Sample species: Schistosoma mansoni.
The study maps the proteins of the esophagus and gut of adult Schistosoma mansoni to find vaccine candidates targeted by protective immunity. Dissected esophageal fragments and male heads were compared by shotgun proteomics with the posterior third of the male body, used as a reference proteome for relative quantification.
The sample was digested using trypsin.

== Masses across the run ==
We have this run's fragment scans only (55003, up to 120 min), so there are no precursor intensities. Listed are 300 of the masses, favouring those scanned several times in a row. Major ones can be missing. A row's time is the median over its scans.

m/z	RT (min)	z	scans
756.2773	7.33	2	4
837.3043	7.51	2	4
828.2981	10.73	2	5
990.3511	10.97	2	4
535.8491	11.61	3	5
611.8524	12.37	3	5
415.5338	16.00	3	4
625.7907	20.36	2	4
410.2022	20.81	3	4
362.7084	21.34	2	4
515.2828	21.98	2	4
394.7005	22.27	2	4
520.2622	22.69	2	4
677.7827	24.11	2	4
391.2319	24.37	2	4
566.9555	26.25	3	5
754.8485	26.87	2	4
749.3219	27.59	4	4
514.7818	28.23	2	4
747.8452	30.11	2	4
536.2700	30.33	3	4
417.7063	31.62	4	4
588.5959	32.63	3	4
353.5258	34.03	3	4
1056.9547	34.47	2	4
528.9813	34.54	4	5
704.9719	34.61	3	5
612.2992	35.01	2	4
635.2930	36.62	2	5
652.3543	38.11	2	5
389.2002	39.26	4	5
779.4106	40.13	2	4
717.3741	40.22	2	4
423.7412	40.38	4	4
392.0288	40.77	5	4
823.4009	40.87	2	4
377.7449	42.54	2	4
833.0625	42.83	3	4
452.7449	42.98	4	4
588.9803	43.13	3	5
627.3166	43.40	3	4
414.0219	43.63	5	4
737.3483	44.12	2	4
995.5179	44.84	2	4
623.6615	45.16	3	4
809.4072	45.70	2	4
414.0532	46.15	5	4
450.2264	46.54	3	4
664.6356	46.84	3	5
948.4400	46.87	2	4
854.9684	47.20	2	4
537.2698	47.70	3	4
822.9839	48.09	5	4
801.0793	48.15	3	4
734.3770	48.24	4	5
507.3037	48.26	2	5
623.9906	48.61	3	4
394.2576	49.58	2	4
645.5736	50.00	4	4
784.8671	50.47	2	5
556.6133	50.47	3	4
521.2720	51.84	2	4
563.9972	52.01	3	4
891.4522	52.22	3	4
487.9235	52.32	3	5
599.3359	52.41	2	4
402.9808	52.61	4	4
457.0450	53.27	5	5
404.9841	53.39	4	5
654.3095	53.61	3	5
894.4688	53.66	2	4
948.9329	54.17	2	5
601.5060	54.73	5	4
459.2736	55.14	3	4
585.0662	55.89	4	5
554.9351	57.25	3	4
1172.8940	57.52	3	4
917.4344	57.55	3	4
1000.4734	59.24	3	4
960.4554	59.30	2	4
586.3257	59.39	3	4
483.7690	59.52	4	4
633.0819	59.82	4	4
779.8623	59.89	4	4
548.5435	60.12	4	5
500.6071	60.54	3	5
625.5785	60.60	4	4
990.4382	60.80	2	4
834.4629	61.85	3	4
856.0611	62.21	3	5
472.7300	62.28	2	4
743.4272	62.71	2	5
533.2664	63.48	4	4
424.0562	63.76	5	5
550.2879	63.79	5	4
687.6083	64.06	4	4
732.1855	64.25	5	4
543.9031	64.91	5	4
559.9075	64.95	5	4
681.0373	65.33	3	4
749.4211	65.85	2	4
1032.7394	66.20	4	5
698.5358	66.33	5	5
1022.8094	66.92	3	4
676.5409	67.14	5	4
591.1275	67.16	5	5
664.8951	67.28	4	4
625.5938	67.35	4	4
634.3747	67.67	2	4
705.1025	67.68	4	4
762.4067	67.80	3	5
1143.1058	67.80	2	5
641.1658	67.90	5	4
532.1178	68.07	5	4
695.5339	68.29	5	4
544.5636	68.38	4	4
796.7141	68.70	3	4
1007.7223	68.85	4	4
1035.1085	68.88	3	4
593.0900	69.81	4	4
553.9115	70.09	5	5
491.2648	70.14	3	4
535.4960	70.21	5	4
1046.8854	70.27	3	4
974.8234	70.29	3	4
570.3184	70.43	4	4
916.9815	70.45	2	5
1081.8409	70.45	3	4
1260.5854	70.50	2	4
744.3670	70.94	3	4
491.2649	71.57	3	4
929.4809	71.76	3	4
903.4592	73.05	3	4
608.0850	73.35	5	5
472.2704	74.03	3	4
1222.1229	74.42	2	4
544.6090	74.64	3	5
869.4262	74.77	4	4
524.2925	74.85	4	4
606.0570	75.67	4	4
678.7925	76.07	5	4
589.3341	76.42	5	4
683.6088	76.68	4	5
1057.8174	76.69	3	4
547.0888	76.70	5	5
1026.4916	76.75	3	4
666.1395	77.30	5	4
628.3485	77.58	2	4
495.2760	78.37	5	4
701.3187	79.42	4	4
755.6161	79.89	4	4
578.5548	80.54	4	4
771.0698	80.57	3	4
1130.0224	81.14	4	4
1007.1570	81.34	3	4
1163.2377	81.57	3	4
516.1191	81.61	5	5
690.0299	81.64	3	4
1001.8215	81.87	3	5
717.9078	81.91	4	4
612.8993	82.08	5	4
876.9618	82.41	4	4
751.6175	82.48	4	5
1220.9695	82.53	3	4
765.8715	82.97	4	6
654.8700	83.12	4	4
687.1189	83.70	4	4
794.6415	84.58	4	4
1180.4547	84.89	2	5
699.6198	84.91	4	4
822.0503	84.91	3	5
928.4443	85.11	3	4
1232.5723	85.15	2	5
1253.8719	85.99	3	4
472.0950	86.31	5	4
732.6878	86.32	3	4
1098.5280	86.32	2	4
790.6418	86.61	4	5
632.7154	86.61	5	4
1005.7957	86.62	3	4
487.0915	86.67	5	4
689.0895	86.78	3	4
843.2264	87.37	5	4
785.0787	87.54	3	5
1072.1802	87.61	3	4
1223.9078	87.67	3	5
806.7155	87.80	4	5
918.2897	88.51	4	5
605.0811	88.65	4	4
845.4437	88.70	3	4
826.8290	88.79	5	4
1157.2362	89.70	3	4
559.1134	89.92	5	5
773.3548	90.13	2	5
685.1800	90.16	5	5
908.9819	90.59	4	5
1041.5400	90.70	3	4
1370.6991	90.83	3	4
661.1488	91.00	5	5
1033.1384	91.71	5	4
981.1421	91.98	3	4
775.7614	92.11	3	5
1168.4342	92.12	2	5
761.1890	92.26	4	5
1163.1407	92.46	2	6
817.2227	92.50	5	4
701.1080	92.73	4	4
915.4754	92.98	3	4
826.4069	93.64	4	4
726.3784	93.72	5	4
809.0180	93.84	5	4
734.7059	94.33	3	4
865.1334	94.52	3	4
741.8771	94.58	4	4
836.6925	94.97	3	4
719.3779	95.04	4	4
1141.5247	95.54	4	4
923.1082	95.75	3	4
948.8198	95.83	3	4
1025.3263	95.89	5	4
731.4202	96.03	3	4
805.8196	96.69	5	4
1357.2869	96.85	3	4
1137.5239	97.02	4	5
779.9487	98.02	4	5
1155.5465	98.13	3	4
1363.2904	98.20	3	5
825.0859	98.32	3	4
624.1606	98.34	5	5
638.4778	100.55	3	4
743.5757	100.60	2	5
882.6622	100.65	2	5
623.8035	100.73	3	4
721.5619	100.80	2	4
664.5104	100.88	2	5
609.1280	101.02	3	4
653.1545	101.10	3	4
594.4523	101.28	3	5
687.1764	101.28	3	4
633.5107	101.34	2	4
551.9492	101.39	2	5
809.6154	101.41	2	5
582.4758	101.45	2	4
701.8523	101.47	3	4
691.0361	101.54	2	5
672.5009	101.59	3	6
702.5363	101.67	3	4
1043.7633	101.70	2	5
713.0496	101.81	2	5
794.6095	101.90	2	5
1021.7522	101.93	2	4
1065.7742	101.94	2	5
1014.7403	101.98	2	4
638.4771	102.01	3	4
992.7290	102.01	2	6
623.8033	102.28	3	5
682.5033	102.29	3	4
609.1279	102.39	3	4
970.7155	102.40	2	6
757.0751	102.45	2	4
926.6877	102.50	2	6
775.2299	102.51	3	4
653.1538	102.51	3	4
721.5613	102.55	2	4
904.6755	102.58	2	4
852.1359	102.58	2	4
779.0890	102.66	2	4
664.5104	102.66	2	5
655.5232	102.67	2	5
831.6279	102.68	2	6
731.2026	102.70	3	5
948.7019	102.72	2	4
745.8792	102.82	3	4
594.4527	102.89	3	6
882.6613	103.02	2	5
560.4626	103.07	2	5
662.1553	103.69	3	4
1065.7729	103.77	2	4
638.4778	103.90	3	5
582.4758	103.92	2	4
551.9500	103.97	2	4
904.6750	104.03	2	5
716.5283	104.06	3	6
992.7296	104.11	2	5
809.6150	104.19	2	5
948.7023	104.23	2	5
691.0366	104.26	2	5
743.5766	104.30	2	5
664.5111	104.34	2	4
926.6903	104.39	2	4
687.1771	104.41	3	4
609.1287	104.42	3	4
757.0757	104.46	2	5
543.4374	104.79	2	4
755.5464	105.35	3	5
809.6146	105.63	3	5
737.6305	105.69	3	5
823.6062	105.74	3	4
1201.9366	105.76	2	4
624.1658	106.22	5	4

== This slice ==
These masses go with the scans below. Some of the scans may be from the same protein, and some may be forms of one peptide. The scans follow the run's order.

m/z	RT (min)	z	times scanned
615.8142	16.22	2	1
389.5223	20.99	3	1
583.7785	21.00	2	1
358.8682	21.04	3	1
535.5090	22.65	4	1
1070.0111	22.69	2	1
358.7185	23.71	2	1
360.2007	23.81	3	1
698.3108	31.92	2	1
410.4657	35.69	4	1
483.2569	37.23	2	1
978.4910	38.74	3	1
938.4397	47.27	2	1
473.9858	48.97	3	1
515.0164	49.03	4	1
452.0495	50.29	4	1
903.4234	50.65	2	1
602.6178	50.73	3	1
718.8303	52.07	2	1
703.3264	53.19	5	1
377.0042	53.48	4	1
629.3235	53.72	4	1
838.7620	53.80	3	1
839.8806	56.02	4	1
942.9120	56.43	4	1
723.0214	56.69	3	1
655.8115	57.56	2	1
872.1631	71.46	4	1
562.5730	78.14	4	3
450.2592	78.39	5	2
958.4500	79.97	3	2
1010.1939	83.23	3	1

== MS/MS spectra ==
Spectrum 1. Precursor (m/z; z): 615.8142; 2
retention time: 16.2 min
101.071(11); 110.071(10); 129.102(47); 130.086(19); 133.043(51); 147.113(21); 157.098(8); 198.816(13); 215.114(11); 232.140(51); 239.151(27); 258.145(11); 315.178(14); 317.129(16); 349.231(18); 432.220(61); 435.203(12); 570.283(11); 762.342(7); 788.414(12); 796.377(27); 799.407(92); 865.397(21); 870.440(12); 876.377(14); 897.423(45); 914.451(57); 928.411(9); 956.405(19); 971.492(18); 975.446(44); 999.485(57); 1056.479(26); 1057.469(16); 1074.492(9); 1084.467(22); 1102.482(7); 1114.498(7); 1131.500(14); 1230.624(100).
Potential peptides:
#1 VRVNNTDAEGR: secure, 99%
Explained peaks: 232.140 y2 +GR, 432.220 y4 +AE, 762.342 y7 +NTD, 876.377 y8 +N, 975.446 y9 +V, 799.407 b7, 870.440 b8 +A, 999.485 b9 +E, 215.114 y2-NH3, 239.151 b2-NH3, 971.492 a9, 1230.624 precursor

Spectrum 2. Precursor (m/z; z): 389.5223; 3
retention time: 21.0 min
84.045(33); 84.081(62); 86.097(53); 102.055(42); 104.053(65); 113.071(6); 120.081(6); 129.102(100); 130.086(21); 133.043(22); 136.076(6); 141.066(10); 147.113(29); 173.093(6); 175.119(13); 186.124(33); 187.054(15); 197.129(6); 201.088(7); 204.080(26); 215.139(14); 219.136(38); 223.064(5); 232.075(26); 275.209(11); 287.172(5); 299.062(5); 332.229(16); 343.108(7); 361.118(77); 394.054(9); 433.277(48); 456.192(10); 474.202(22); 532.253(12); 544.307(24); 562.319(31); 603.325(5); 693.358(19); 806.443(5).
Potential peptides:
#1 C[+57.0215]AELMETGKK: secure, 99%
Explained peaks: 147.113 y1 +K, 275.209 y2 +K, 332.229 y3 +G, 433.277 y4 +T, 562.319 y5 +E, 693.358 y6 +M, 806.443 y7 +L, 232.075 b2 +C[+57.0215]A, 361.118 b3 +E, 474.202 b4 +L, 129.102 y1-H2O, 130.086 y1-NH3, 544.307 y5-H2O, 343.108 b3-H2O, 456.192 b4-H2O, 133.043 a1, 204.080 a2, 173.093 internal AE-CO, 186.124 internal GK, 201.088 internal AE, 287.172 internal TGK, 84.045 Imm-E-H2O, 84.081 Imm-K-NH3, 86.097 Imm-L/I, 102.055 Imm-E, 104.053 Imm-M

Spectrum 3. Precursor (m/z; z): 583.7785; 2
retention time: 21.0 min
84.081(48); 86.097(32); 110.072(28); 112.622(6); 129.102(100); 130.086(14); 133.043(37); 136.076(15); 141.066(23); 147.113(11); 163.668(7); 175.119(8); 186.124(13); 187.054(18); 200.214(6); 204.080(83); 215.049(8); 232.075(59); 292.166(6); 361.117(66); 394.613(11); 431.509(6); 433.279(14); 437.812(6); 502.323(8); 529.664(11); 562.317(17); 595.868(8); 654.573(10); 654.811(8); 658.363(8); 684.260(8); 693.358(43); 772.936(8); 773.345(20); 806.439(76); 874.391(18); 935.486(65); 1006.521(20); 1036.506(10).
The same neutral mass as scan 2, at another charge and at about the same time. The peaks in common include that scan's b2, b3, y1, y4, y5, y6 and y7.
Potential peptides:
#1 C[+57.0215]AELMETGKK: secure, 99%
Explained peaks: 147.113 y1 +K, 433.279 y4 +TGK, 562.317 y5 +E, 693.358 y6 +M, 806.439 y7 +L, 935.486 y8 +E, 1006.521 y9 +A, 232.075 b2 +C[+57.0215]A, 361.117 b3 +E, 129.102 y1-H2O, 130.086 y1-NH3, 133.043 a1, 204.080 a2, 186.124 internal GK, 84.081 Imm-K-NH3, 86.097 Imm-L/I

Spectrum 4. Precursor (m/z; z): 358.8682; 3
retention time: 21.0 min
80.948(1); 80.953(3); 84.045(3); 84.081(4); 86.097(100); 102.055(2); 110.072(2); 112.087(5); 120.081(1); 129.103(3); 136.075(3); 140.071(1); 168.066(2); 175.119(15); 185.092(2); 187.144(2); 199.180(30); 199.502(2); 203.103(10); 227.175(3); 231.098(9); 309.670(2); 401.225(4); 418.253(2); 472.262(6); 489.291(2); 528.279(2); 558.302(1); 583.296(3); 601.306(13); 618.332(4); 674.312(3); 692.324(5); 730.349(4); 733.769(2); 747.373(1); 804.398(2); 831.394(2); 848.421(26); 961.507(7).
Potential peptides:
#1 LITEEASRR: secure, 99%
Explained peaks: 175.119 y1 +R, 418.253 y3 +SR, 489.291 y4 +A, 618.332 y5 +E, 309.670 y5^2+, 747.373 y6 +E, 848.421 y7 +T, 961.507 y8 +I, 227.175 b2 +LI, 401.225 y3-NH3, 472.262 y4-NH3, 601.306 y5-NH3, 730.349 y6-NH3, 831.394 y7-NH3, 199.180 a2, 203.103 internal TE-CO, 231.098 internal TE, 84.045 Imm-E-H2O, 86.097 Imm-L/I, 102.055 Imm-E, 112.087 Imm-R-NH3

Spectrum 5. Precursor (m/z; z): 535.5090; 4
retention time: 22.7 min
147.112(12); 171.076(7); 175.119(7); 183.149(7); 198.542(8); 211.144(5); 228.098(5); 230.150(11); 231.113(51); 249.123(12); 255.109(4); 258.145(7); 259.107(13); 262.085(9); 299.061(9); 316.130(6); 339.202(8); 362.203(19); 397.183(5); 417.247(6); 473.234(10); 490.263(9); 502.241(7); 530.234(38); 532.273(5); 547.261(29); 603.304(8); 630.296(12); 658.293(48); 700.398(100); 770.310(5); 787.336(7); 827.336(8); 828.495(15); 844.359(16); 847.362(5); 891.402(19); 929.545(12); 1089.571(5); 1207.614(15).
Potential peptides:
#1 EFDRQEGSTC[+57.0215]TKPIQSQK: probable, 90%
Explained peaks: 147.112 y1 +K, 362.203 y3 +SQ, 490.263 y4 +Q, 700.398 y6 +PI, 828.495 y7 +K, 929.545 y8 +T, 1089.571 y9 +C[+57.0215], 258.145 y2-NH3, 473.234 y4-NH3, 259.107 b2-H2O, 530.234 b4-H2O, 658.293 b5-H2O, 787.336 b6-H2O, 844.359 b7-H2O, 249.123 a2, 183.149 internal PI-CO, 211.144 internal PI, 230.150 internal TK, 262.085 internal TC[+57.0215], 339.202 internal PIQ, 547.261 internal FDRQ

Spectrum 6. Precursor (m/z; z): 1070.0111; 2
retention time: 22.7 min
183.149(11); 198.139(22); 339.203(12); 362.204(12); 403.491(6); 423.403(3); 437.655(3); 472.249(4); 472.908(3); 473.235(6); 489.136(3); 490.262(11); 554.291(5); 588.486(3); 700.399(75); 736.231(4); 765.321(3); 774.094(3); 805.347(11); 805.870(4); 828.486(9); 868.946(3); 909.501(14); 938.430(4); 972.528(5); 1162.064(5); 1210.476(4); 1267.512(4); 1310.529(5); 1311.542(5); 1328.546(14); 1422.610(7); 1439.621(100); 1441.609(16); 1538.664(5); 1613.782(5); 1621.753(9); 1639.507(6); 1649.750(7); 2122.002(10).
Same neutral mass as scan 5, in a different charge state and at about the same time. Recurring here: that scan's y3, y4, y6 and y7.
Potential peptides:
#1 EFDRQEGSTC[+57.0215]TKPIQSQK: probable, 90%
Explained peaks: 362.204 y3 +SQK, 490.262 y4 +Q, 700.399 y6 +PI, 828.486 y7 +K, 805.347 b6, 1210.476 b10, 1439.621 b12 +TK, 1649.750 b14 +PI, 472.249 y4-H2O, 473.235 y4-NH3, 1621.753 a14, 339.203 internal PIQ, 554.291 internal PIQSQ

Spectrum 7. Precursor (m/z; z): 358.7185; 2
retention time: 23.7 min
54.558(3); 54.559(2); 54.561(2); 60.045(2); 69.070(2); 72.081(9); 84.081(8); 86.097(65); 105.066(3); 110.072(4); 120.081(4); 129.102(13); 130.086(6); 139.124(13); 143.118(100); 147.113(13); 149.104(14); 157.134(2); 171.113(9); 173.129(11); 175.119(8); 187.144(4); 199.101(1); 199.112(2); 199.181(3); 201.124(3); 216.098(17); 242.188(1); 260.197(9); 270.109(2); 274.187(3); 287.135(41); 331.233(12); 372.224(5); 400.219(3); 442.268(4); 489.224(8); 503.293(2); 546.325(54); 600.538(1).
Potential peptides:
#1 GISQAIK: probable, 95%
Explained peaks: 147.113 y1 +K, 260.197 y2 +I, 331.233 y3 +A, 546.325 y5 +SQ, 171.113 b2 +GI, 129.102 y1-H2O, 130.086 y1-NH3, 242.188 y2-H2O, 442.268 y4-NH3, 143.118 a2, 173.129 internal IS-CO, 201.124 internal IS, 216.098 internal SQ, 287.135 internal SQA, 400.219 internal ISQA, 60.045 Imm-S, 84.081 Imm-K-NH3, 86.097 Imm-L/I

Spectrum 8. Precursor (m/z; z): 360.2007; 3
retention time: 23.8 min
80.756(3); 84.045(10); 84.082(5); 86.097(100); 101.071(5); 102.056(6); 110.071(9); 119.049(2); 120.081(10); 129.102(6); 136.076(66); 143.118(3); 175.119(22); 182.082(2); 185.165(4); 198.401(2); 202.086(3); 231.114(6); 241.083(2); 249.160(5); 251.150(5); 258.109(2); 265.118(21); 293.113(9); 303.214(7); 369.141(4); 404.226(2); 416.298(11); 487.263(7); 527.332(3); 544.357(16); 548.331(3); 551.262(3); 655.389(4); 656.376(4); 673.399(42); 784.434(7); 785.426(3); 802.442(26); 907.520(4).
Potential peptides:
#1 IYEEQLKR: secure, 99%
Explained peaks: 175.119 y1 +R, 303.214 y2 +K, 416.298 y3 +L, 544.357 y4 +Q, 673.399 y5 +E, 802.442 y6 +E, 527.332 y4-NH3, 655.389 y5-H2O, 656.376 y5-NH3, 784.434 y6-H2O, 249.160 a2, 258.109 internal EQ, 265.118 internal YE-CO, 293.113 internal YE, 84.045 Imm-E-H2O, 84.082 Imm-K-NH3, 86.097 Imm-L/I, 101.071 Imm-Q, 102.056 Imm-E, 136.076 Imm-Y

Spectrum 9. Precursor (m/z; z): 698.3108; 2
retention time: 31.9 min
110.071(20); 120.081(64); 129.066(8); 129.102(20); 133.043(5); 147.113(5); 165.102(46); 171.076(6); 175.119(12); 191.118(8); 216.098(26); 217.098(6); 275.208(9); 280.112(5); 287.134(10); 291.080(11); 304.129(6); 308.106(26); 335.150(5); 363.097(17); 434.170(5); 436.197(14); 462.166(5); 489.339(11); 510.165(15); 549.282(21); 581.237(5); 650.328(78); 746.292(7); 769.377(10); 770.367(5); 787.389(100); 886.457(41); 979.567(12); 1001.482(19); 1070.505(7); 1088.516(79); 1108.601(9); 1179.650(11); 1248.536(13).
Potential peptides:
#1 FC[+57.0215]SDVHTLTC[+57.0215]R: secure, 99%
Explained peaks: 175.119 y1 +R, 335.150 y2 +C[+57.0215], 436.197 y3 +T, 549.282 y4 +L, 650.328 y5 +T, 787.389 y6 +H, 886.457 y7 +V, 1001.482 y8 +D, 1088.516 y9 +S, 1248.536 y10 +C[+57.0215], 308.106 b2 +FC[+57.0215], 510.165 b4 +SD, 746.292 b6 +VH, 769.377 y6-H2O, 770.367 y6-NH3, 1070.505 y9-H2O, 280.112 a2, 363.097 internal C[+57.0215]SD, 462.166 internal C[+57.0215]SDV, 110.071 Imm-H, 120.081 Imm-F, 133.043 Imm-C(cam)

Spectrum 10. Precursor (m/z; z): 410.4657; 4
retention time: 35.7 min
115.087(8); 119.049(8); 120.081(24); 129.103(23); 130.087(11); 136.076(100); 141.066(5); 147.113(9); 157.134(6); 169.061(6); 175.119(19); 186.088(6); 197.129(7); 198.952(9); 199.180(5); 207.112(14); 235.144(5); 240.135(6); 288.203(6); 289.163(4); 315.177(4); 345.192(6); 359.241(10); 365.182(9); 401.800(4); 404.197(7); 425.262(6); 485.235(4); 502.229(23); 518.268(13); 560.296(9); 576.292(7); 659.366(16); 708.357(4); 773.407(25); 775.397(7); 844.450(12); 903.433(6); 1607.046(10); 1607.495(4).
Potential peptides:
#1 KEFNLYANVRPC[+57.0215]K: secure, 99%
Explained peaks: 147.113 y1 +K, 404.197 y3 +PC[+57.0215], 560.296 y4 +R, 659.366 y5 +V, 773.407 y6 +N, 844.450 y7 +A, 129.103 y1-H2O, 130.087 y1-NH3, 240.135 b2-H2O, 502.229 b4-NH3, 186.088 internal AN, 120.081 Imm-F, 136.076 Imm-Y

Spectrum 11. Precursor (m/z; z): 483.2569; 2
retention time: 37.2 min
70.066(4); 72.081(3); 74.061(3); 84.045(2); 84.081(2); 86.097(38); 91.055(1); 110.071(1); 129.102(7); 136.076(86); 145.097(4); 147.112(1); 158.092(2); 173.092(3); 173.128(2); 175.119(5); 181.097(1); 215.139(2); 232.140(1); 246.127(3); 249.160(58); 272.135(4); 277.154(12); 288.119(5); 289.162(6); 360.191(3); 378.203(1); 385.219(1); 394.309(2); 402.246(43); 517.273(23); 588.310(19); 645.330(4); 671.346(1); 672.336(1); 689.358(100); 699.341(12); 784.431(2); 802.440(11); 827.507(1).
Potential peptides:
#1 YLTADLGGR: secure, 99%
Explained peaks: 175.119 y1 +R, 232.140 y2 +G, 289.162 y3 +G, 402.246 y4 +L, 517.273 y5 +D, 588.310 y6 +A, 689.358 y7 +T, 802.440 y8 +L, 277.154 b2 +YL, 378.203 b3 +T, 158.092 y1-NH3, 272.135 y3-NH3, 385.219 y4-NH3, 671.346 y7-H2O, 672.336 y7-NH3, 784.431 y8-H2O, 360.191 b3-H2O, 249.160 a2, 145.097 internal TA-CO, 173.092 internal TA, 215.139 internal LT, 288.119 internal TAD, 74.061 Imm-T, 86.097 Imm-L/I, 136.076 Imm-Y

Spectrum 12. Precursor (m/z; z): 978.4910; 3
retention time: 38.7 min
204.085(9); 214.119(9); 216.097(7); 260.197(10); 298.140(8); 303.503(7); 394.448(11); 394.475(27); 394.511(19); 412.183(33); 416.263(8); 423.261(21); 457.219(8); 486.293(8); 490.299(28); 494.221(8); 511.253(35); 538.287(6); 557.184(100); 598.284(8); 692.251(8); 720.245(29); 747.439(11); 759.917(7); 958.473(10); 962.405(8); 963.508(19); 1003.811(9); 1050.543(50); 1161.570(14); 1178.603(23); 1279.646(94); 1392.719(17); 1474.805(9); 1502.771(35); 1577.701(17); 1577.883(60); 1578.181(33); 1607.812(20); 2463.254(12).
Potential peptides:
#1 NVPAENVSSQSNVSQITQSSEASVSAGKK: probable, 90%
Explained peaks: 490.299 y5, 747.439 y8 +ASV, 963.508 y10 +SE, 1050.543 y11 +S, 1178.603 y12 +Q, 1279.646 y13 +T, 1392.719 y14 +I, 1607.812 y16 +SQ, 214.119 b2 +NV, 511.253 b5 +PAE, 1161.570 y12-NH3, 1502.771 y15-H2O, 494.221 b5-NH3, 216.097 internal SQ, 298.140 internal PAE, 412.183 internal PAEN, 598.284 internal PAENVS

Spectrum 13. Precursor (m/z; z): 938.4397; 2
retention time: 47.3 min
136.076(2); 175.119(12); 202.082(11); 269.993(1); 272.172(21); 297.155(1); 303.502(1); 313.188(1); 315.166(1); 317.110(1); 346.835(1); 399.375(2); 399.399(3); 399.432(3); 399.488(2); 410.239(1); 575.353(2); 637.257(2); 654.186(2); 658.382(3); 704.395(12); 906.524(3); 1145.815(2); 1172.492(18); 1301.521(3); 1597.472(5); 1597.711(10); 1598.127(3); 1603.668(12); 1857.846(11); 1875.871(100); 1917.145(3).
Potential peptides:
#1 NSIGENAYVSDEIVTSR with a sodium ion in place of a proton (+21.982 Da) (unlocalised): uncertain, 40%
#2 none of these: uncertain, 60%
Explained peaks: 175.119 y1 +R, 575.353 y5, 704.395 y6 +E, 202.082 b2 +NS, 315.166 b3 +I, 637.257 b6 +GE[+21.9819]N, 1172.492 b11, 1301.521 b12 +E, 297.155 b3-H2O, 1597.711 b15-NH3, 1875.871 precursor, 136.076 Imm-Y

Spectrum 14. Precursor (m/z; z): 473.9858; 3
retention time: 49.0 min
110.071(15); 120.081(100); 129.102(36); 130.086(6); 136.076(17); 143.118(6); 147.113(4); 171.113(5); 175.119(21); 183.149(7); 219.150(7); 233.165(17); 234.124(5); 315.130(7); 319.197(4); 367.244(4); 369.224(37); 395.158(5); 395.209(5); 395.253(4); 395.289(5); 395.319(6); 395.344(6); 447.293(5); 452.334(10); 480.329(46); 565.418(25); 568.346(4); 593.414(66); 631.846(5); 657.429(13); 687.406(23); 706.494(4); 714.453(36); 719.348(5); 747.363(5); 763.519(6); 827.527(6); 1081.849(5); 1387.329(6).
Potential peptides:
#1 RPLLLLGPLKTAK: secure, 99%
Explained peaks: 147.113 y1 +K, 319.197 y3 +TA, 447.293 y4 +K, 657.429 y6 +PL, 714.453 y7 +G, 827.527 y8 +L, 367.244 b3 +RPL, 480.329 b4 +L, 593.414 b5 +L, 706.494 b6 +L, 763.519 b7 +G, 129.102 y1-H2O, 130.086 y1-NH3, 175.119 b3-H2O^2+, 452.334 a4, 565.418 a5

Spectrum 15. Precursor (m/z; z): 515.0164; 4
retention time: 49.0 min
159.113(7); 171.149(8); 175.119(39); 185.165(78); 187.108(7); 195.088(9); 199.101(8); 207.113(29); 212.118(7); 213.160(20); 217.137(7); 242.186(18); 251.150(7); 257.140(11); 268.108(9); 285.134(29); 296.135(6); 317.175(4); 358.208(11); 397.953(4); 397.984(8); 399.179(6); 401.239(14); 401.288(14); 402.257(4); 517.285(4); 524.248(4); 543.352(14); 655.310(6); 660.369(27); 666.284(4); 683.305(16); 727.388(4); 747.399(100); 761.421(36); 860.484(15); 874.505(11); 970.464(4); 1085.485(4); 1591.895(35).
Potential peptides:
#1 LVVSFTGHLDQDIDDARR: uncertain, 60%
#2 none of these: uncertain, 40%
Explained peaks: 175.119 y1 +R, 402.257 y3 +AR, 517.285 y4 +D, 213.160 b2 +LV, 727.388 y6-H2O, 970.464 y8-H2O, 1085.485 y9-H2O, 185.165 a2, 296.135 internal TGH

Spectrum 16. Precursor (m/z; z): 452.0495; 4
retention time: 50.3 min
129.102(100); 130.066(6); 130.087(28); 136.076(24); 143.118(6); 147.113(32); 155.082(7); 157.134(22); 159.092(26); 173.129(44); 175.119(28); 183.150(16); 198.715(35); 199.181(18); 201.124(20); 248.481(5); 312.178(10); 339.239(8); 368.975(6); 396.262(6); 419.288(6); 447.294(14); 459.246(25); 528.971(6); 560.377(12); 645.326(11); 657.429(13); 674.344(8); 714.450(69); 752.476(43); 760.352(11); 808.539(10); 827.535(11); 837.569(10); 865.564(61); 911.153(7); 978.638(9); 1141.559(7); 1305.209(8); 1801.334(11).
Against scan 14, this peptide measures about 385.23 Da heavier. Recurring here: that scan's y1, y4, y6, y7 and y8. Moved by the same mass: scan 14's b3 to 752.476 (b7 here), b4 to 865.564 (b8 here), b5 to 978.638 (b9 here).
Potential peptides:
#1 IGSKRPLLLLGPLKTAK: secure, 99%
Explained peaks: 147.113 y1 +K, 447.294 y4 +KTA, 560.377 y5 +L, 657.429 y6 +P, 714.450 y7 +G, 827.535 y8 +L, 752.476 b7, 865.564 b8 +L, 978.638 b9 +L, 129.102 y1-H2O, 130.087 y1-NH3, 201.124 y2-NH3, 143.118 a2, 837.569 a8, 339.239 internal PLK, 396.262 internal GPLK

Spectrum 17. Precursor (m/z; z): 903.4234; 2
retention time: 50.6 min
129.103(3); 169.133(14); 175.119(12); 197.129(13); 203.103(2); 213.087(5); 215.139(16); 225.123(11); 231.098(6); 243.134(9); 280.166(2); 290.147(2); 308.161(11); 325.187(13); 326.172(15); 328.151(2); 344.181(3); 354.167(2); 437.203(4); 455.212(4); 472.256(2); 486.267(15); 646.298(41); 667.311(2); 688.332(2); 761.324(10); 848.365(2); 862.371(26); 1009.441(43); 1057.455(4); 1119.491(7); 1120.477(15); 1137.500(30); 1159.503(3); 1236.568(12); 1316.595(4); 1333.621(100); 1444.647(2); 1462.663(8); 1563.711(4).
Potential peptides:
#1 ELTEPVQFTDC[+57.0215]PVDR: secure, 99%
Explained peaks: 175.119 y1 +R, 290.147 y2 +D, 486.267 y4 +PV, 646.298 y5 +C[+57.0215], 761.324 y6 +D, 862.371 y7 +T, 1009.441 y8 +F, 1137.500 y9 +Q, 1236.568 y10 +V, 1333.621 y11 +P, 667.311 y11^2+, 1462.663 y12 +E, 1563.711 y13 +T, 243.134 b2 +EL, 344.181 b3 +T, 1119.491 y9-H2O, 1120.477 y9-NH3, 1316.595 y11-NH3, 1444.647 y12-H2O, 225.123 b2-H2O, 326.172 b3-H2O, 455.212 b4-H2O, 215.139 a2, 169.133 internal PV-CO, 197.129 internal PV, 203.103 internal TE-CO, 213.087 internal TE-H2O, 231.098 internal TE, 325.187 internal PVQ, 328.151 internal TEP, 472.256 internal PVQF, 688.332 internal PVQFTD

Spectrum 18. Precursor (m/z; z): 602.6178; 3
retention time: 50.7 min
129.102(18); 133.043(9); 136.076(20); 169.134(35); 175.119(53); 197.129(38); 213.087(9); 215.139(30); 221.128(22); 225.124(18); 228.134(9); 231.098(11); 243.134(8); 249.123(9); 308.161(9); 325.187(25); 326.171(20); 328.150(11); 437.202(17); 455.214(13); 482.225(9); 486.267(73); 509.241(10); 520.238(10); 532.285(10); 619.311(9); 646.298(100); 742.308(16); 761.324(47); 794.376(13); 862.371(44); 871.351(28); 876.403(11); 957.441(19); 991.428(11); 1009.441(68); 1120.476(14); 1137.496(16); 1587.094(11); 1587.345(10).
The same neutral mass as scan 17, at another charge and at about the same time. Recurring here: that scan's b2, y1, y4, y5, y6, y7, y8 and y9.
Potential peptides:
#1 ELTEPVQFTDC[+57.0215]PVDR: secure, 99%
Explained peaks: 175.119 y1 +R, 486.267 y4 +PVD, 646.298 y5 +C[+57.0215], 761.324 y6 +D, 862.371 y7 +T, 1009.441 y8 +F, 1137.496 y9 +Q, 243.134 b2 +EL, 991.428 y8-H2O, 1120.476 y9-NH3, 225.124 b2-H2O, 326.171 b3-H2O, 455.214 b4-H2O, 215.139 a2, 169.134 internal PV-CO, 197.129 internal PV, 213.087 internal TE-H2O, 221.128 internal FT-CO, 228.134 internal VQ, 231.098 internal TE, 249.123 internal FT, 325.187 internal PVQ, 328.150 internal TEP, 133.043 Imm-C(cam)

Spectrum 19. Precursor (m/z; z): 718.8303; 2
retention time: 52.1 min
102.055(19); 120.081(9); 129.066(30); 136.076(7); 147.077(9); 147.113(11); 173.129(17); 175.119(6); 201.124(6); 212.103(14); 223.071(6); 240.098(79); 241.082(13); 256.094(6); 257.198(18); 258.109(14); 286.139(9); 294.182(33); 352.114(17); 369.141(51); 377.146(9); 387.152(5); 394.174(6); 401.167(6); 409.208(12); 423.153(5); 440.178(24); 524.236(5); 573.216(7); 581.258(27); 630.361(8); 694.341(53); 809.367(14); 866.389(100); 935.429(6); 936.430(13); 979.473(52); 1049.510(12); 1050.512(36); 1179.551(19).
Potential peptides:
#1 EQEALGDLGDDFK: secure, 99%
Explained peaks: 147.113 y1 +K, 294.182 y2 +F, 409.208 y3 +D, 524.236 y4 +D, 581.258 y5 +G, 694.341 y6 +L, 809.367 y7 +D, 866.389 y8 +G, 979.473 y9 +L, 1050.512 y10 +A, 1179.551 y11 +E, 258.109 b2 +EQ, 387.152 b3 +E, 240.098 b2-H2O, 241.082 b2-NH3, 369.141 b3-H2O, 440.178 b4-H2O, 102.055 a1, 286.139 internal LGD, 401.167 internal DLGD, 120.081 Imm-F

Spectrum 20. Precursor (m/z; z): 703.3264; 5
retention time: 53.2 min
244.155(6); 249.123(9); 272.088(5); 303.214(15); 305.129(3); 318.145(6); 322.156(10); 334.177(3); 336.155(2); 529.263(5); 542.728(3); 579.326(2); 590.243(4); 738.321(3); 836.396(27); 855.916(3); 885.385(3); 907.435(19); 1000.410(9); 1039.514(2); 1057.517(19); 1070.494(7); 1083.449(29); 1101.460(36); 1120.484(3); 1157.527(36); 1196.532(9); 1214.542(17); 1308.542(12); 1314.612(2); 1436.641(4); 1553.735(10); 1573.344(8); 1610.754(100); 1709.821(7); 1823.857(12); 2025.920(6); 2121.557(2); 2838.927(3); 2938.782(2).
Potential peptides:
#1 ANNSVHDFDTIVSSDSNVGGTESWREEFEKR: probable, 90%
Explained peaks: 303.214 y2 +KR, 579.326 y4 +FE, 1553.735 y12, 1610.754 y13 +G, 1709.821 y14 +V, 1823.857 y15 +N, 2025.920 y17 +DS, 1314.612 y23^2+, 738.321 b7, 885.385 b8 +F, 1000.410 b9 +D, 1101.460 b10 +T, 1214.542 b11 +I, 1436.641 y25-H2O^2+, 1083.449 b10-H2O, 1196.532 b11-H2O
Probably mixed in: TFSYAGFEMQPK [z=2] - 249.123 b2, 336.155 b3, 836.396 y7, 907.435 y8, 1070.494 y9, 1157.527 y10

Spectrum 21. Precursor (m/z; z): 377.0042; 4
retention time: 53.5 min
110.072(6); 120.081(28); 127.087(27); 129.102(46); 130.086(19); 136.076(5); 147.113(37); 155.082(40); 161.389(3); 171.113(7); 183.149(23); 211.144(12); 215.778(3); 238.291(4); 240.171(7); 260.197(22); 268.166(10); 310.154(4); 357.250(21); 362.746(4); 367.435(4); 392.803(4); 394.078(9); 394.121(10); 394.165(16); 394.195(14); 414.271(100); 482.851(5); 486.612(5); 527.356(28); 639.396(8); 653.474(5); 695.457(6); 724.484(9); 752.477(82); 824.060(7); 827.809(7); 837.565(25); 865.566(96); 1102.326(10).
Compared with scan 16, this peptide measures about 300.18 Da lighter. Recurring here: scan 16's b7, b8 and y1. Shifted by that mass: scan 16's y5 to 260.197 (y2 here), y6 to 357.250 (y3 here), y7 to 414.271 (y4 here), y8 to 527.356 (y5 here).
Potential peptides:
#1 IGSKRPLLLLGPLK: secure, 99%
Explained peaks: 147.113 y1 +K, 260.197 y2 +L, 357.250 y3 +P, 414.271 y4 +G, 527.356 y5 +L, 171.113 b2 +IG, 639.396 b6, 752.477 b7 +L, 865.566 b8 +L, 129.102 y1-H2O, 130.086 y1-NH3, 724.484 a7, 837.565 a8, 127.087 internal GP-CO, 155.082 internal GP, 183.149 internal PL-CO, 211.144 internal PL, 268.166 internal LGP

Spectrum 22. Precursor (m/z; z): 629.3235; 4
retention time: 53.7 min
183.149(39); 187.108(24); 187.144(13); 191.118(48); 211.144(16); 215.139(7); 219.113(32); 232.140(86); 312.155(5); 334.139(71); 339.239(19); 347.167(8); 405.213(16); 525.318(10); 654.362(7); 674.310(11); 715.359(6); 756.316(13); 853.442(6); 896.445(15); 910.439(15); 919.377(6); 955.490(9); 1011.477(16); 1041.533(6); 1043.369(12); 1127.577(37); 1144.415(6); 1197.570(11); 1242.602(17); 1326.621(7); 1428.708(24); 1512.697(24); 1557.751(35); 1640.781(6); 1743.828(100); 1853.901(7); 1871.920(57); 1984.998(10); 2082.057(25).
Potential peptides:
#1 FADVPIKWESVDVTPRPTEDGR: secure, 99%
Explained peaks: 232.140 y2 +GR, 347.167 y3 +D, 674.310 y6 +PTE, 1127.577 y10, 1242.602 y11 +D, 1428.708 y13 +SV, 1557.751 y14 +E, 1743.828 y15 +W, 1871.920 y16 +K, 1984.998 y17 +I, 2082.057 y18 +P, 1041.533 y18^2+, 219.113 b2 +FA, 334.139 b3 +D, 910.439 y8-NH3, 1011.477 y9-NH3, 1853.901 y16-H2O, 191.118 a2, 183.149 internal PI-CO, 187.108 internal SV, 211.144 internal PI, 312.155 internal DVP, 339.239 internal PIK, 525.318 internal PIKW, 654.362 internal PIKWE

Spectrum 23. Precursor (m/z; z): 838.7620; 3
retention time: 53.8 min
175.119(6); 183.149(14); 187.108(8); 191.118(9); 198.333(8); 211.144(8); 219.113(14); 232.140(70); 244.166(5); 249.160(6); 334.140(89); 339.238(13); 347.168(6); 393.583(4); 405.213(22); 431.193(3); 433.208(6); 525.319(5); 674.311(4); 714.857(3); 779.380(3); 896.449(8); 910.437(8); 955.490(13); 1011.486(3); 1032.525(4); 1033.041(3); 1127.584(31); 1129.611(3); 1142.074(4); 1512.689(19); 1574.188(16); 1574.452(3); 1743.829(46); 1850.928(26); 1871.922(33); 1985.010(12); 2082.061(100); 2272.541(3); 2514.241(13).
Same neutral mass as scan 22, in a different charge state and at about the same time. Shared peaks include that scan's y2, y3, y6, y10, y15, y16, y17 and y18.
Potential peptides:
#1 FADVPIKWESVDVTPRPTEDGR: secure, 99%
Explained peaks: 175.119 y1 +R, 232.140 y2 +G, 347.168 y3 +D, 674.311 y6 +PTE, 1127.584 y10, 714.857 y13^2+ +SVD, 779.380 y14^2+ +E, 1743.829 y15 +W, 1871.922 y16 +K, 1985.010 y17 +I, 2082.061 y18 +P, 219.113 b2 +FA, 334.140 b3 +D, 433.208 b4 +V, 1142.074 b20^2+, 910.437 y8-NH3, 1011.486 y9-NH3, 1032.525 y18-H2O^2+, 191.118 a2, 405.213 a4, 183.149 internal PI-CO, 187.108 internal SV, 211.144 internal PI, 339.238 internal PIK, 525.319 internal PIKW

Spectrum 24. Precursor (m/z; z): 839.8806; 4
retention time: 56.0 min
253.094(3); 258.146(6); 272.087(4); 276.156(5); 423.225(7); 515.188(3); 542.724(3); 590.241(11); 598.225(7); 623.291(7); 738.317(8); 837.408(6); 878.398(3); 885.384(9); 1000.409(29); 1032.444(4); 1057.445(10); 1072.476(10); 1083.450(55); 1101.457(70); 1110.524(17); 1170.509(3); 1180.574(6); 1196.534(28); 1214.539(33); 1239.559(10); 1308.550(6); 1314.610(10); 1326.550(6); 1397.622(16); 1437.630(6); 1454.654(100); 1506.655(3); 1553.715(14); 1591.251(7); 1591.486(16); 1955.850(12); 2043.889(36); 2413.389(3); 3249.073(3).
Against scan 20, the neutral mass is about 156.10 Da lighter. Shared peaks include scan 20's b7, b8, b9, b10 and b11. Moved by the same mass: that scan's y4 to 423.225 (y3 here), y12 to 1397.622 (y11 here), y13 to 1454.654 (y12 here), y14 to 1553.715 (y13 here).
Potential peptides:
#1 ANNSVHDFDTIVSSDSNVGGTESWREEFEK: secure, 99%
Explained peaks: 276.156 y2 +EK, 423.225 y3 +F, 837.408 y6 +REE, 1110.524 y8 +SW, 1239.559 y9 +E, 1397.622 y11 +GT, 1454.654 y12 +G, 1553.715 y13 +V, 2043.889 y18, 623.291 b6, 738.317 b7 +D, 885.384 b8 +F, 1000.409 b9 +D, 1101.457 b10 +T, 1214.539 b11 +I, 258.146 y2-H2O, 1437.630 y12-NH3, 1083.450 b10-H2O, 542.724 b10-NH3^2+, 1196.534 b11-H2O, 253.094 internal HD, 515.188 internal HDFD

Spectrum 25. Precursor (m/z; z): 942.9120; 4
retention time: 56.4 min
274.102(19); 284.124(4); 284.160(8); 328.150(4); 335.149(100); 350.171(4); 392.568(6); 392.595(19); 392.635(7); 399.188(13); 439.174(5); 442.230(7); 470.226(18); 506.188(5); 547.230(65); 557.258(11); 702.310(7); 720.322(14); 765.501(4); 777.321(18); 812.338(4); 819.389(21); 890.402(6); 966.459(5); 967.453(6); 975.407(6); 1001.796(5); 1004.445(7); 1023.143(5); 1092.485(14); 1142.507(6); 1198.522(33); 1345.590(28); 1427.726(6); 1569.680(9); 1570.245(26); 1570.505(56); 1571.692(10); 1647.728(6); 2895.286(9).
Potential peptides:
#1 SGEPVSDASYVFLNGQSTMNDSHFGHNLTEPDC[+57.0215]R: probable, 90%
Explained peaks: 335.149 y2 +C[+57.0215]R, 547.230 y4 +PD, 777.321 y6 +TE, 890.402 y7 +L, 1004.445 y8 +N, 1198.522 y10 +GH, 1345.590 y11 +F, 1569.680 y13 +SH, 274.102 b3 +SGE, 470.226 b5 +PV, 557.258 b6 +S, 1092.485 b11, 812.338 b9-H2O, 975.407 b10-H2O, 442.230 a5, 284.124 internal GEP, 284.160 internal PVS, 328.150 internal TEP, 350.171 internal SYV, 399.188 internal PVSD

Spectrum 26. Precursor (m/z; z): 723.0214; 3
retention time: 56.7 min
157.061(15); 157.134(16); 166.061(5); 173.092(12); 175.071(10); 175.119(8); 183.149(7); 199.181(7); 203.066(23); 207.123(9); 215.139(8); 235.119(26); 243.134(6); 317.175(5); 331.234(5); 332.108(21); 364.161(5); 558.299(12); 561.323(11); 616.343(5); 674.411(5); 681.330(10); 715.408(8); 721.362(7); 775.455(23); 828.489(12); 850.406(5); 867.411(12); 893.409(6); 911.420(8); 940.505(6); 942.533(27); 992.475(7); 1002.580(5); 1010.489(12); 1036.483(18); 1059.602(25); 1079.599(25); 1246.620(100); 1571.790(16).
Potential peptides:
#1 SDELIEPHPLWEYPNTAR: probable, 90%
Explained peaks: 175.119 y1 +R, 558.299 y5, 721.362 y6 +Y, 850.406 y7 +E, 1036.483 y8 +W, 1246.620 y10 +PL, 203.066 b2 +SD, 332.108 b3 +E, 175.071 a2, 364.161 internal EPH
Probably mixed in: TAGSAGDHLTVVGGGITLTEALK [z=3] - 173.092 b2, 331.234 y3, 561.323 y5, 674.411 y6, 775.455 y7, 911.420 b10, 1002.580 y10, 1010.489 b11, 1059.602 y11

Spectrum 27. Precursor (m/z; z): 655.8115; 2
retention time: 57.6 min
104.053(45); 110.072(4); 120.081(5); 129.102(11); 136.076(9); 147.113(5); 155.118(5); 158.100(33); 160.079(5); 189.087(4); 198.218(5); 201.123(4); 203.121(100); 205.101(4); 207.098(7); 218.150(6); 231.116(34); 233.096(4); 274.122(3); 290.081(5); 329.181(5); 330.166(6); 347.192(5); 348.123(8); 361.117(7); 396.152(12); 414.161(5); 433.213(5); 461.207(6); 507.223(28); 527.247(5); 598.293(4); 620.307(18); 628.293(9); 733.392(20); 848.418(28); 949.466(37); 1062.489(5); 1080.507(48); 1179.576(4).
Potential peptides:
#1 MVMTDLLC[+57.0215]EAK: secure, 99%
Explained peaks: 147.113 y1 +K, 218.150 y2 +A, 347.192 y3 +E, 507.223 y4 +C[+57.0215], 620.307 y5 +L, 733.392 y6 +L, 848.418 y7 +D, 949.466 y8 +T, 1080.507 y9 +M, 1179.576 y10 +V, 231.116 b2 +MV, 129.102 y1-H2O, 201.123 y2-NH3, 329.181 y3-H2O, 330.166 y3-NH3, 1062.489 y9-H2O, 203.121 a2, 205.101 internal MT-CO, 233.096 internal MT, 274.122 internal LC[+57.0215], 290.081 internal C[+57.0215]E, 348.123 internal MTD, 361.117 internal C[+57.0215]EA, 461.207 internal MTDL, 104.053 Imm-M

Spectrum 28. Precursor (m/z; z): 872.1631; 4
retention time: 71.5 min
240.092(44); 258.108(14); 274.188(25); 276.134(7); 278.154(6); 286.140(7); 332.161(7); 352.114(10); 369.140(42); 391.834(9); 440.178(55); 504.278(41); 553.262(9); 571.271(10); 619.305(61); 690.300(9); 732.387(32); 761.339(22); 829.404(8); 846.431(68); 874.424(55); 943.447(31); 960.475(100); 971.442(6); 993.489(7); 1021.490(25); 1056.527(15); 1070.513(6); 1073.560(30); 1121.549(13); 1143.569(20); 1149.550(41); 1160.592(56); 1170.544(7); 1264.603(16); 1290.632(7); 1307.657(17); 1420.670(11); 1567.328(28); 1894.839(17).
Potential peptides:
#1 EQEALGDLGDDFKLNEDTSTFSLNNLDTEVR: probable, 90%
Explained peaks: 274.188 y2 +VR, 504.278 y4 +TE, 619.305 y5 +D, 732.387 y6 +L, 846.431 y7 +N, 960.475 y8 +N, 1073.560 y9 +L, 1160.592 y10 +S, 1307.657 y11 +F, 258.108 b2 +EQ, 571.271 b5 +EAL, 829.404 y7-NH3, 943.447 y8-NH3, 1056.527 y9-NH3, 1143.569 y10-NH3, 1290.632 y11-NH3, 1420.670 y25-H2O^2+, 369.140 b3-H2O, 440.178 b4-H2O, 553.262 b5-H2O, 286.140 internal LGD

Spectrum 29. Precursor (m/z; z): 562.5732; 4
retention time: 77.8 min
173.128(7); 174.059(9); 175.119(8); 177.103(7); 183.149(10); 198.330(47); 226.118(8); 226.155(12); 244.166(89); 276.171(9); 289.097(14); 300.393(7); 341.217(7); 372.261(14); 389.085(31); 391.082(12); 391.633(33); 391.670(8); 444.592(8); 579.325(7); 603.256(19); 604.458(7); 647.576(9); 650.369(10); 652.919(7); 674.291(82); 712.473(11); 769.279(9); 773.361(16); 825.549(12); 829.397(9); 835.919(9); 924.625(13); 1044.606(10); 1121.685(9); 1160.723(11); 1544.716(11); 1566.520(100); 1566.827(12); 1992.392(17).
Potential peptides:
#1 DKC[+57.0215]GAAAVAGFFKVLNLLKPK: probable, 90%
Explained peaks: 244.166 y2 +PK, 372.261 y3 +K, 712.473 y6 +NLL, 825.549 y7 +L, 924.625 y8 +V, 603.256 b6, 674.291 b7 +A, 773.361 b8 +V, 226.155 y2-H2O, 226.118 b2-H2O, 289.097 internal C[+57.0215]GA, 341.217 internal LNL

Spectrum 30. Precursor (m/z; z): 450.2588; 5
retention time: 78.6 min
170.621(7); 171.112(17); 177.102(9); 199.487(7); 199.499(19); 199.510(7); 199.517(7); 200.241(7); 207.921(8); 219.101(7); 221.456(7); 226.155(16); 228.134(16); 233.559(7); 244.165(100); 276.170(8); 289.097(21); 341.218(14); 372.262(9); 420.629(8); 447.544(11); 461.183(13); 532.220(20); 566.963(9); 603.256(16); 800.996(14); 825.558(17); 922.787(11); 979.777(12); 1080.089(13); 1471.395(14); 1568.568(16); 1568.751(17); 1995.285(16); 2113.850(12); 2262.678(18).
The same neutral mass as scan 29, in a different charge state. Shared peaks include that scan's b6, y2, y3 and y7.
Potential peptides:
#1 DKC[+57.0215]GAAAVAGFFKVLNLLKPK: probable, 90%
Explained peaks: 244.165 y2 +PK, 372.262 y3 +K, 825.558 y7, 461.183 b4, 532.220 b5 +A, 603.256 b6 +A, 226.155 y2-H2O, 228.134 internal VAG, 289.097 internal C[+57.0215]GA, 341.218 internal LNL

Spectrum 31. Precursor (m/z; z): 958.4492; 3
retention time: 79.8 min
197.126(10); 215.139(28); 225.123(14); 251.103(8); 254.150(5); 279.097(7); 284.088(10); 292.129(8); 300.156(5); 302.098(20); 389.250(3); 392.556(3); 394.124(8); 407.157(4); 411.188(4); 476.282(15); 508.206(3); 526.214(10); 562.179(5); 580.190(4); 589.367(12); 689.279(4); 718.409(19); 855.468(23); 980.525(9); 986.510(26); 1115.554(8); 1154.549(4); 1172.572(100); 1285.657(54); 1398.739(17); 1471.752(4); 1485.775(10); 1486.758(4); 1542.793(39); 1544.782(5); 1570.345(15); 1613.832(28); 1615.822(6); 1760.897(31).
Potential peptides:
#1 ELGEDYDYQFAGSLLGEMHEISTLR: secure, 99%
Explained peaks: 389.250 y3 +TLR, 476.282 y4 +S, 589.367 y5 +I, 718.409 y6 +E, 855.468 y7 +H, 986.510 y8 +M, 1115.554 y9 +E, 1172.572 y10 +G, 1285.657 y11 +L, 1398.739 y12 +L, 1485.775 y13 +S, 1542.793 y14 +G, 1613.832 y15 +A, 1760.897 y16 +F, 300.156 b3 +ELG, 225.123 b2-H2O, 411.188 b4-H2O, 526.214 b5-H2O, 689.279 b6-H2O, 215.139 a2, 251.103 internal DY-CO, 279.097 internal DY, 284.088 internal GED-H2O, 292.129 internal YQ, 302.098 internal GED, 394.124 internal DYD, 407.157 internal DYQ

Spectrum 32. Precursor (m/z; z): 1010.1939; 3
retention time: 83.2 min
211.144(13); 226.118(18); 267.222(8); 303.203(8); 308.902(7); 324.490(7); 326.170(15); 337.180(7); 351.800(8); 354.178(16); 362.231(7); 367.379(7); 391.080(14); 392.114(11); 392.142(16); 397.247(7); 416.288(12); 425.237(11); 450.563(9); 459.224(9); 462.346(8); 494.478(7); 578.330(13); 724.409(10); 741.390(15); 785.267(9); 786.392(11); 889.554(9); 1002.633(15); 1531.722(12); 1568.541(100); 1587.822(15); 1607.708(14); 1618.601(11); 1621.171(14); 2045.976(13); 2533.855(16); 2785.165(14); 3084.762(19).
Potential peptides:
#1 VVHLEYNGSTESEIDPQQLVNLFLVGK: uncertain, 60%
#2 none of these: uncertain, 40%
Explained peaks: 303.203 y3 +VGK, 416.288 y4 +L, 889.554 y8, 1002.633 y9 +L, 578.330 b5, 741.390 b6 +Y

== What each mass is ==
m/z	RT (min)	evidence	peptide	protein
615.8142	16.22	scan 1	VRVNNTDAEGR	PwLAP aminopeptidase (M17 family) (A0A5K4F847)
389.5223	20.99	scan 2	C[+57.0215]AELMETGKK	Clathrin light chain (G4VKR5)
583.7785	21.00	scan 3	C[+57.0215]AELMETGKK	Clathrin light chain (G4VKR5)
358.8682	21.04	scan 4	LITEEASRR	Isocitrate dehydrogenase [NAD] subunit, mitochondrial (A0A3Q0KUU4)
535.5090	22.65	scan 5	EFDRQEGSTC[+57.0215]TKPIQSQK	PwLAP aminopeptidase (M17 family) (A0A5K4F847)
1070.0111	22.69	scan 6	EFDRQEGSTC[+57.0215]TKPIQSQK	PwLAP aminopeptidase (M17 family) (A0A5K4F847)
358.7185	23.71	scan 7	GISQAIK	PwLAP aminopeptidase (M17 family) (A0A5K4F847)
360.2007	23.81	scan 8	IYEEQLKR	Enhancer of rudimentary homolog (G4VJD9)
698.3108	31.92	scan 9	FC[+57.0215]SDVHTLTC[+57.0215]R	PwLAP aminopeptidase (M17 family) (A0A5K4F847)
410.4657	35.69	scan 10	KEFNLYANVRPC[+57.0215]K	Isocitrate dehydrogenase [NAD] subunit, mitochondrial (A0A3Q0KUU4)
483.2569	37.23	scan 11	YLTADLGGR	Isocitrate dehydrogenase [NAD] subunit, mitochondrial (A0A3Q0KUU4)
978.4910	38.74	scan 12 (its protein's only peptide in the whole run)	NVPAENVSSQSNVSQITQSSEASVSAGKK	Ribosome maturation protein SBDS (G4VJ59) (rests on one peptide)
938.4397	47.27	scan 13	NSIGENAYVSDEIVTSR plus a sodium ion in place of a proton (+21.982 Da), site not determined (only a guess)	PwLAP aminopeptidase (M17 family) (A0A5K4F847), if the peptide is right
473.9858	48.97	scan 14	RPLLLLGPLKTAK	PwLAP aminopeptidase (M17 family) (A0A5K4F847)
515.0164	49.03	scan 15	LVVSFTGHLDQDIDDARR (uncertain)	PwLAP aminopeptidase (M17 family) (A0A5K4F847), if the peptide is right
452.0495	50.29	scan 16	IGSKRPLLLLGPLKTAK	PwLAP aminopeptidase (M17 family) (A0A5K4F847)
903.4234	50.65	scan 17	ELTEPVQFTDC[+57.0215]PVDR	PwLAP aminopeptidase (M17 family) (A0A5K4F847)
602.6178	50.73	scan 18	ELTEPVQFTDC[+57.0215]PVDR	PwLAP aminopeptidase (M17 family) (A0A5K4F847)
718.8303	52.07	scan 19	EQEALGDLGDDFK	Clathrin light chain (G4VKR5)
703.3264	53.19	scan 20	ANNSVHDFDTIVSSDSNVGGTESWREEFEKR	Clathrin light chain (G4VKR5)
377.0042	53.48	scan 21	IGSKRPLLLLGPLK	PwLAP aminopeptidase (M17 family) (A0A5K4F847)
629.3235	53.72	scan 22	FADVPIKWESVDVTPRPTEDGR	Isocitrate dehydrogenase [NAD] subunit, mitochondrial (A0A3Q0KUU4)
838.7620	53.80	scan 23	FADVPIKWESVDVTPRPTEDGR	Isocitrate dehydrogenase [NAD] subunit, mitochondrial (A0A3Q0KUU4)
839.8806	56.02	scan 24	ANNSVHDFDTIVSSDSNVGGTESWREEFEK	Clathrin light chain (G4VKR5)
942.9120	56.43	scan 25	SGEPVSDASYVFLNGQSTMNDSHFGHNLTEPDC[+57.0215]R	Clathrin light chain (G4VKR5)
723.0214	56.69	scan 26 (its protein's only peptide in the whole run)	SDELIEPHPLWEYPNTAR	Protein arginine N-methyltransferase (G4VPC6) (rests on one peptide)
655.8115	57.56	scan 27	MVMTDLLC[+57.0215]EAK	PwLAP aminopeptidase (M17 family) (A0A5K4F847)
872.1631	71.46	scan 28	EQEALGDLGDDFKLNEDTSTFSLNNLDTEVR	Clathrin light chain (G4VKR5)
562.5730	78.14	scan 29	DKC[+57.0215]GAAAVAGFFKVLNLLKPK	PwLAP aminopeptidase (M17 family) (A0A5K4F847)
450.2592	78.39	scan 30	DKC[+57.0215]GAAAVAGFFKVLNLLKPK	PwLAP aminopeptidase (M17 family) (A0A5K4F847)
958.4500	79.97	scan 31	ELGEDYDYQFAGSLLGEMHEISTLR	PwLAP aminopeptidase (M17 family) (A0A5K4F847)
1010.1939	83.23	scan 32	VVHLEYNGSTESEIDPQQLVNLFLVGK (uncertain)	PwLAP aminopeptidase (M17 family) (A0A5K4F847), if the peptide is right

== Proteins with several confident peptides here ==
- Scans 1, 5, 6, 7, 9, 14, 16, 17, 18, 21, 27, 29, 30 and 31: 11 peptides of PwLAP aminopeptidase (M17 family) (A0A5K4F847). These scans cover residues 84-94, 126-149, 181-198, 254-268, 338-358, 392-413 and 453-477 of its 575 residues. Scans 13, 15 and 32 may belong here too.
- Scans 2, 3, 19, 20, 24, 25 and 28: 6 peptides of Clathrin light chain (G4VKR5). These scans cover residues 14-109 and 121-130 of its 210 residues.
- Scans 4, 10, 11, 22 and 23: 4 peptides of Isocitrate dehydrogenase [NAD] subunit, mitochondrial (A0A3Q0KUU4). These scans cover residues 48-69, 108-120, 162-170 and 331-339 of its 360 residues.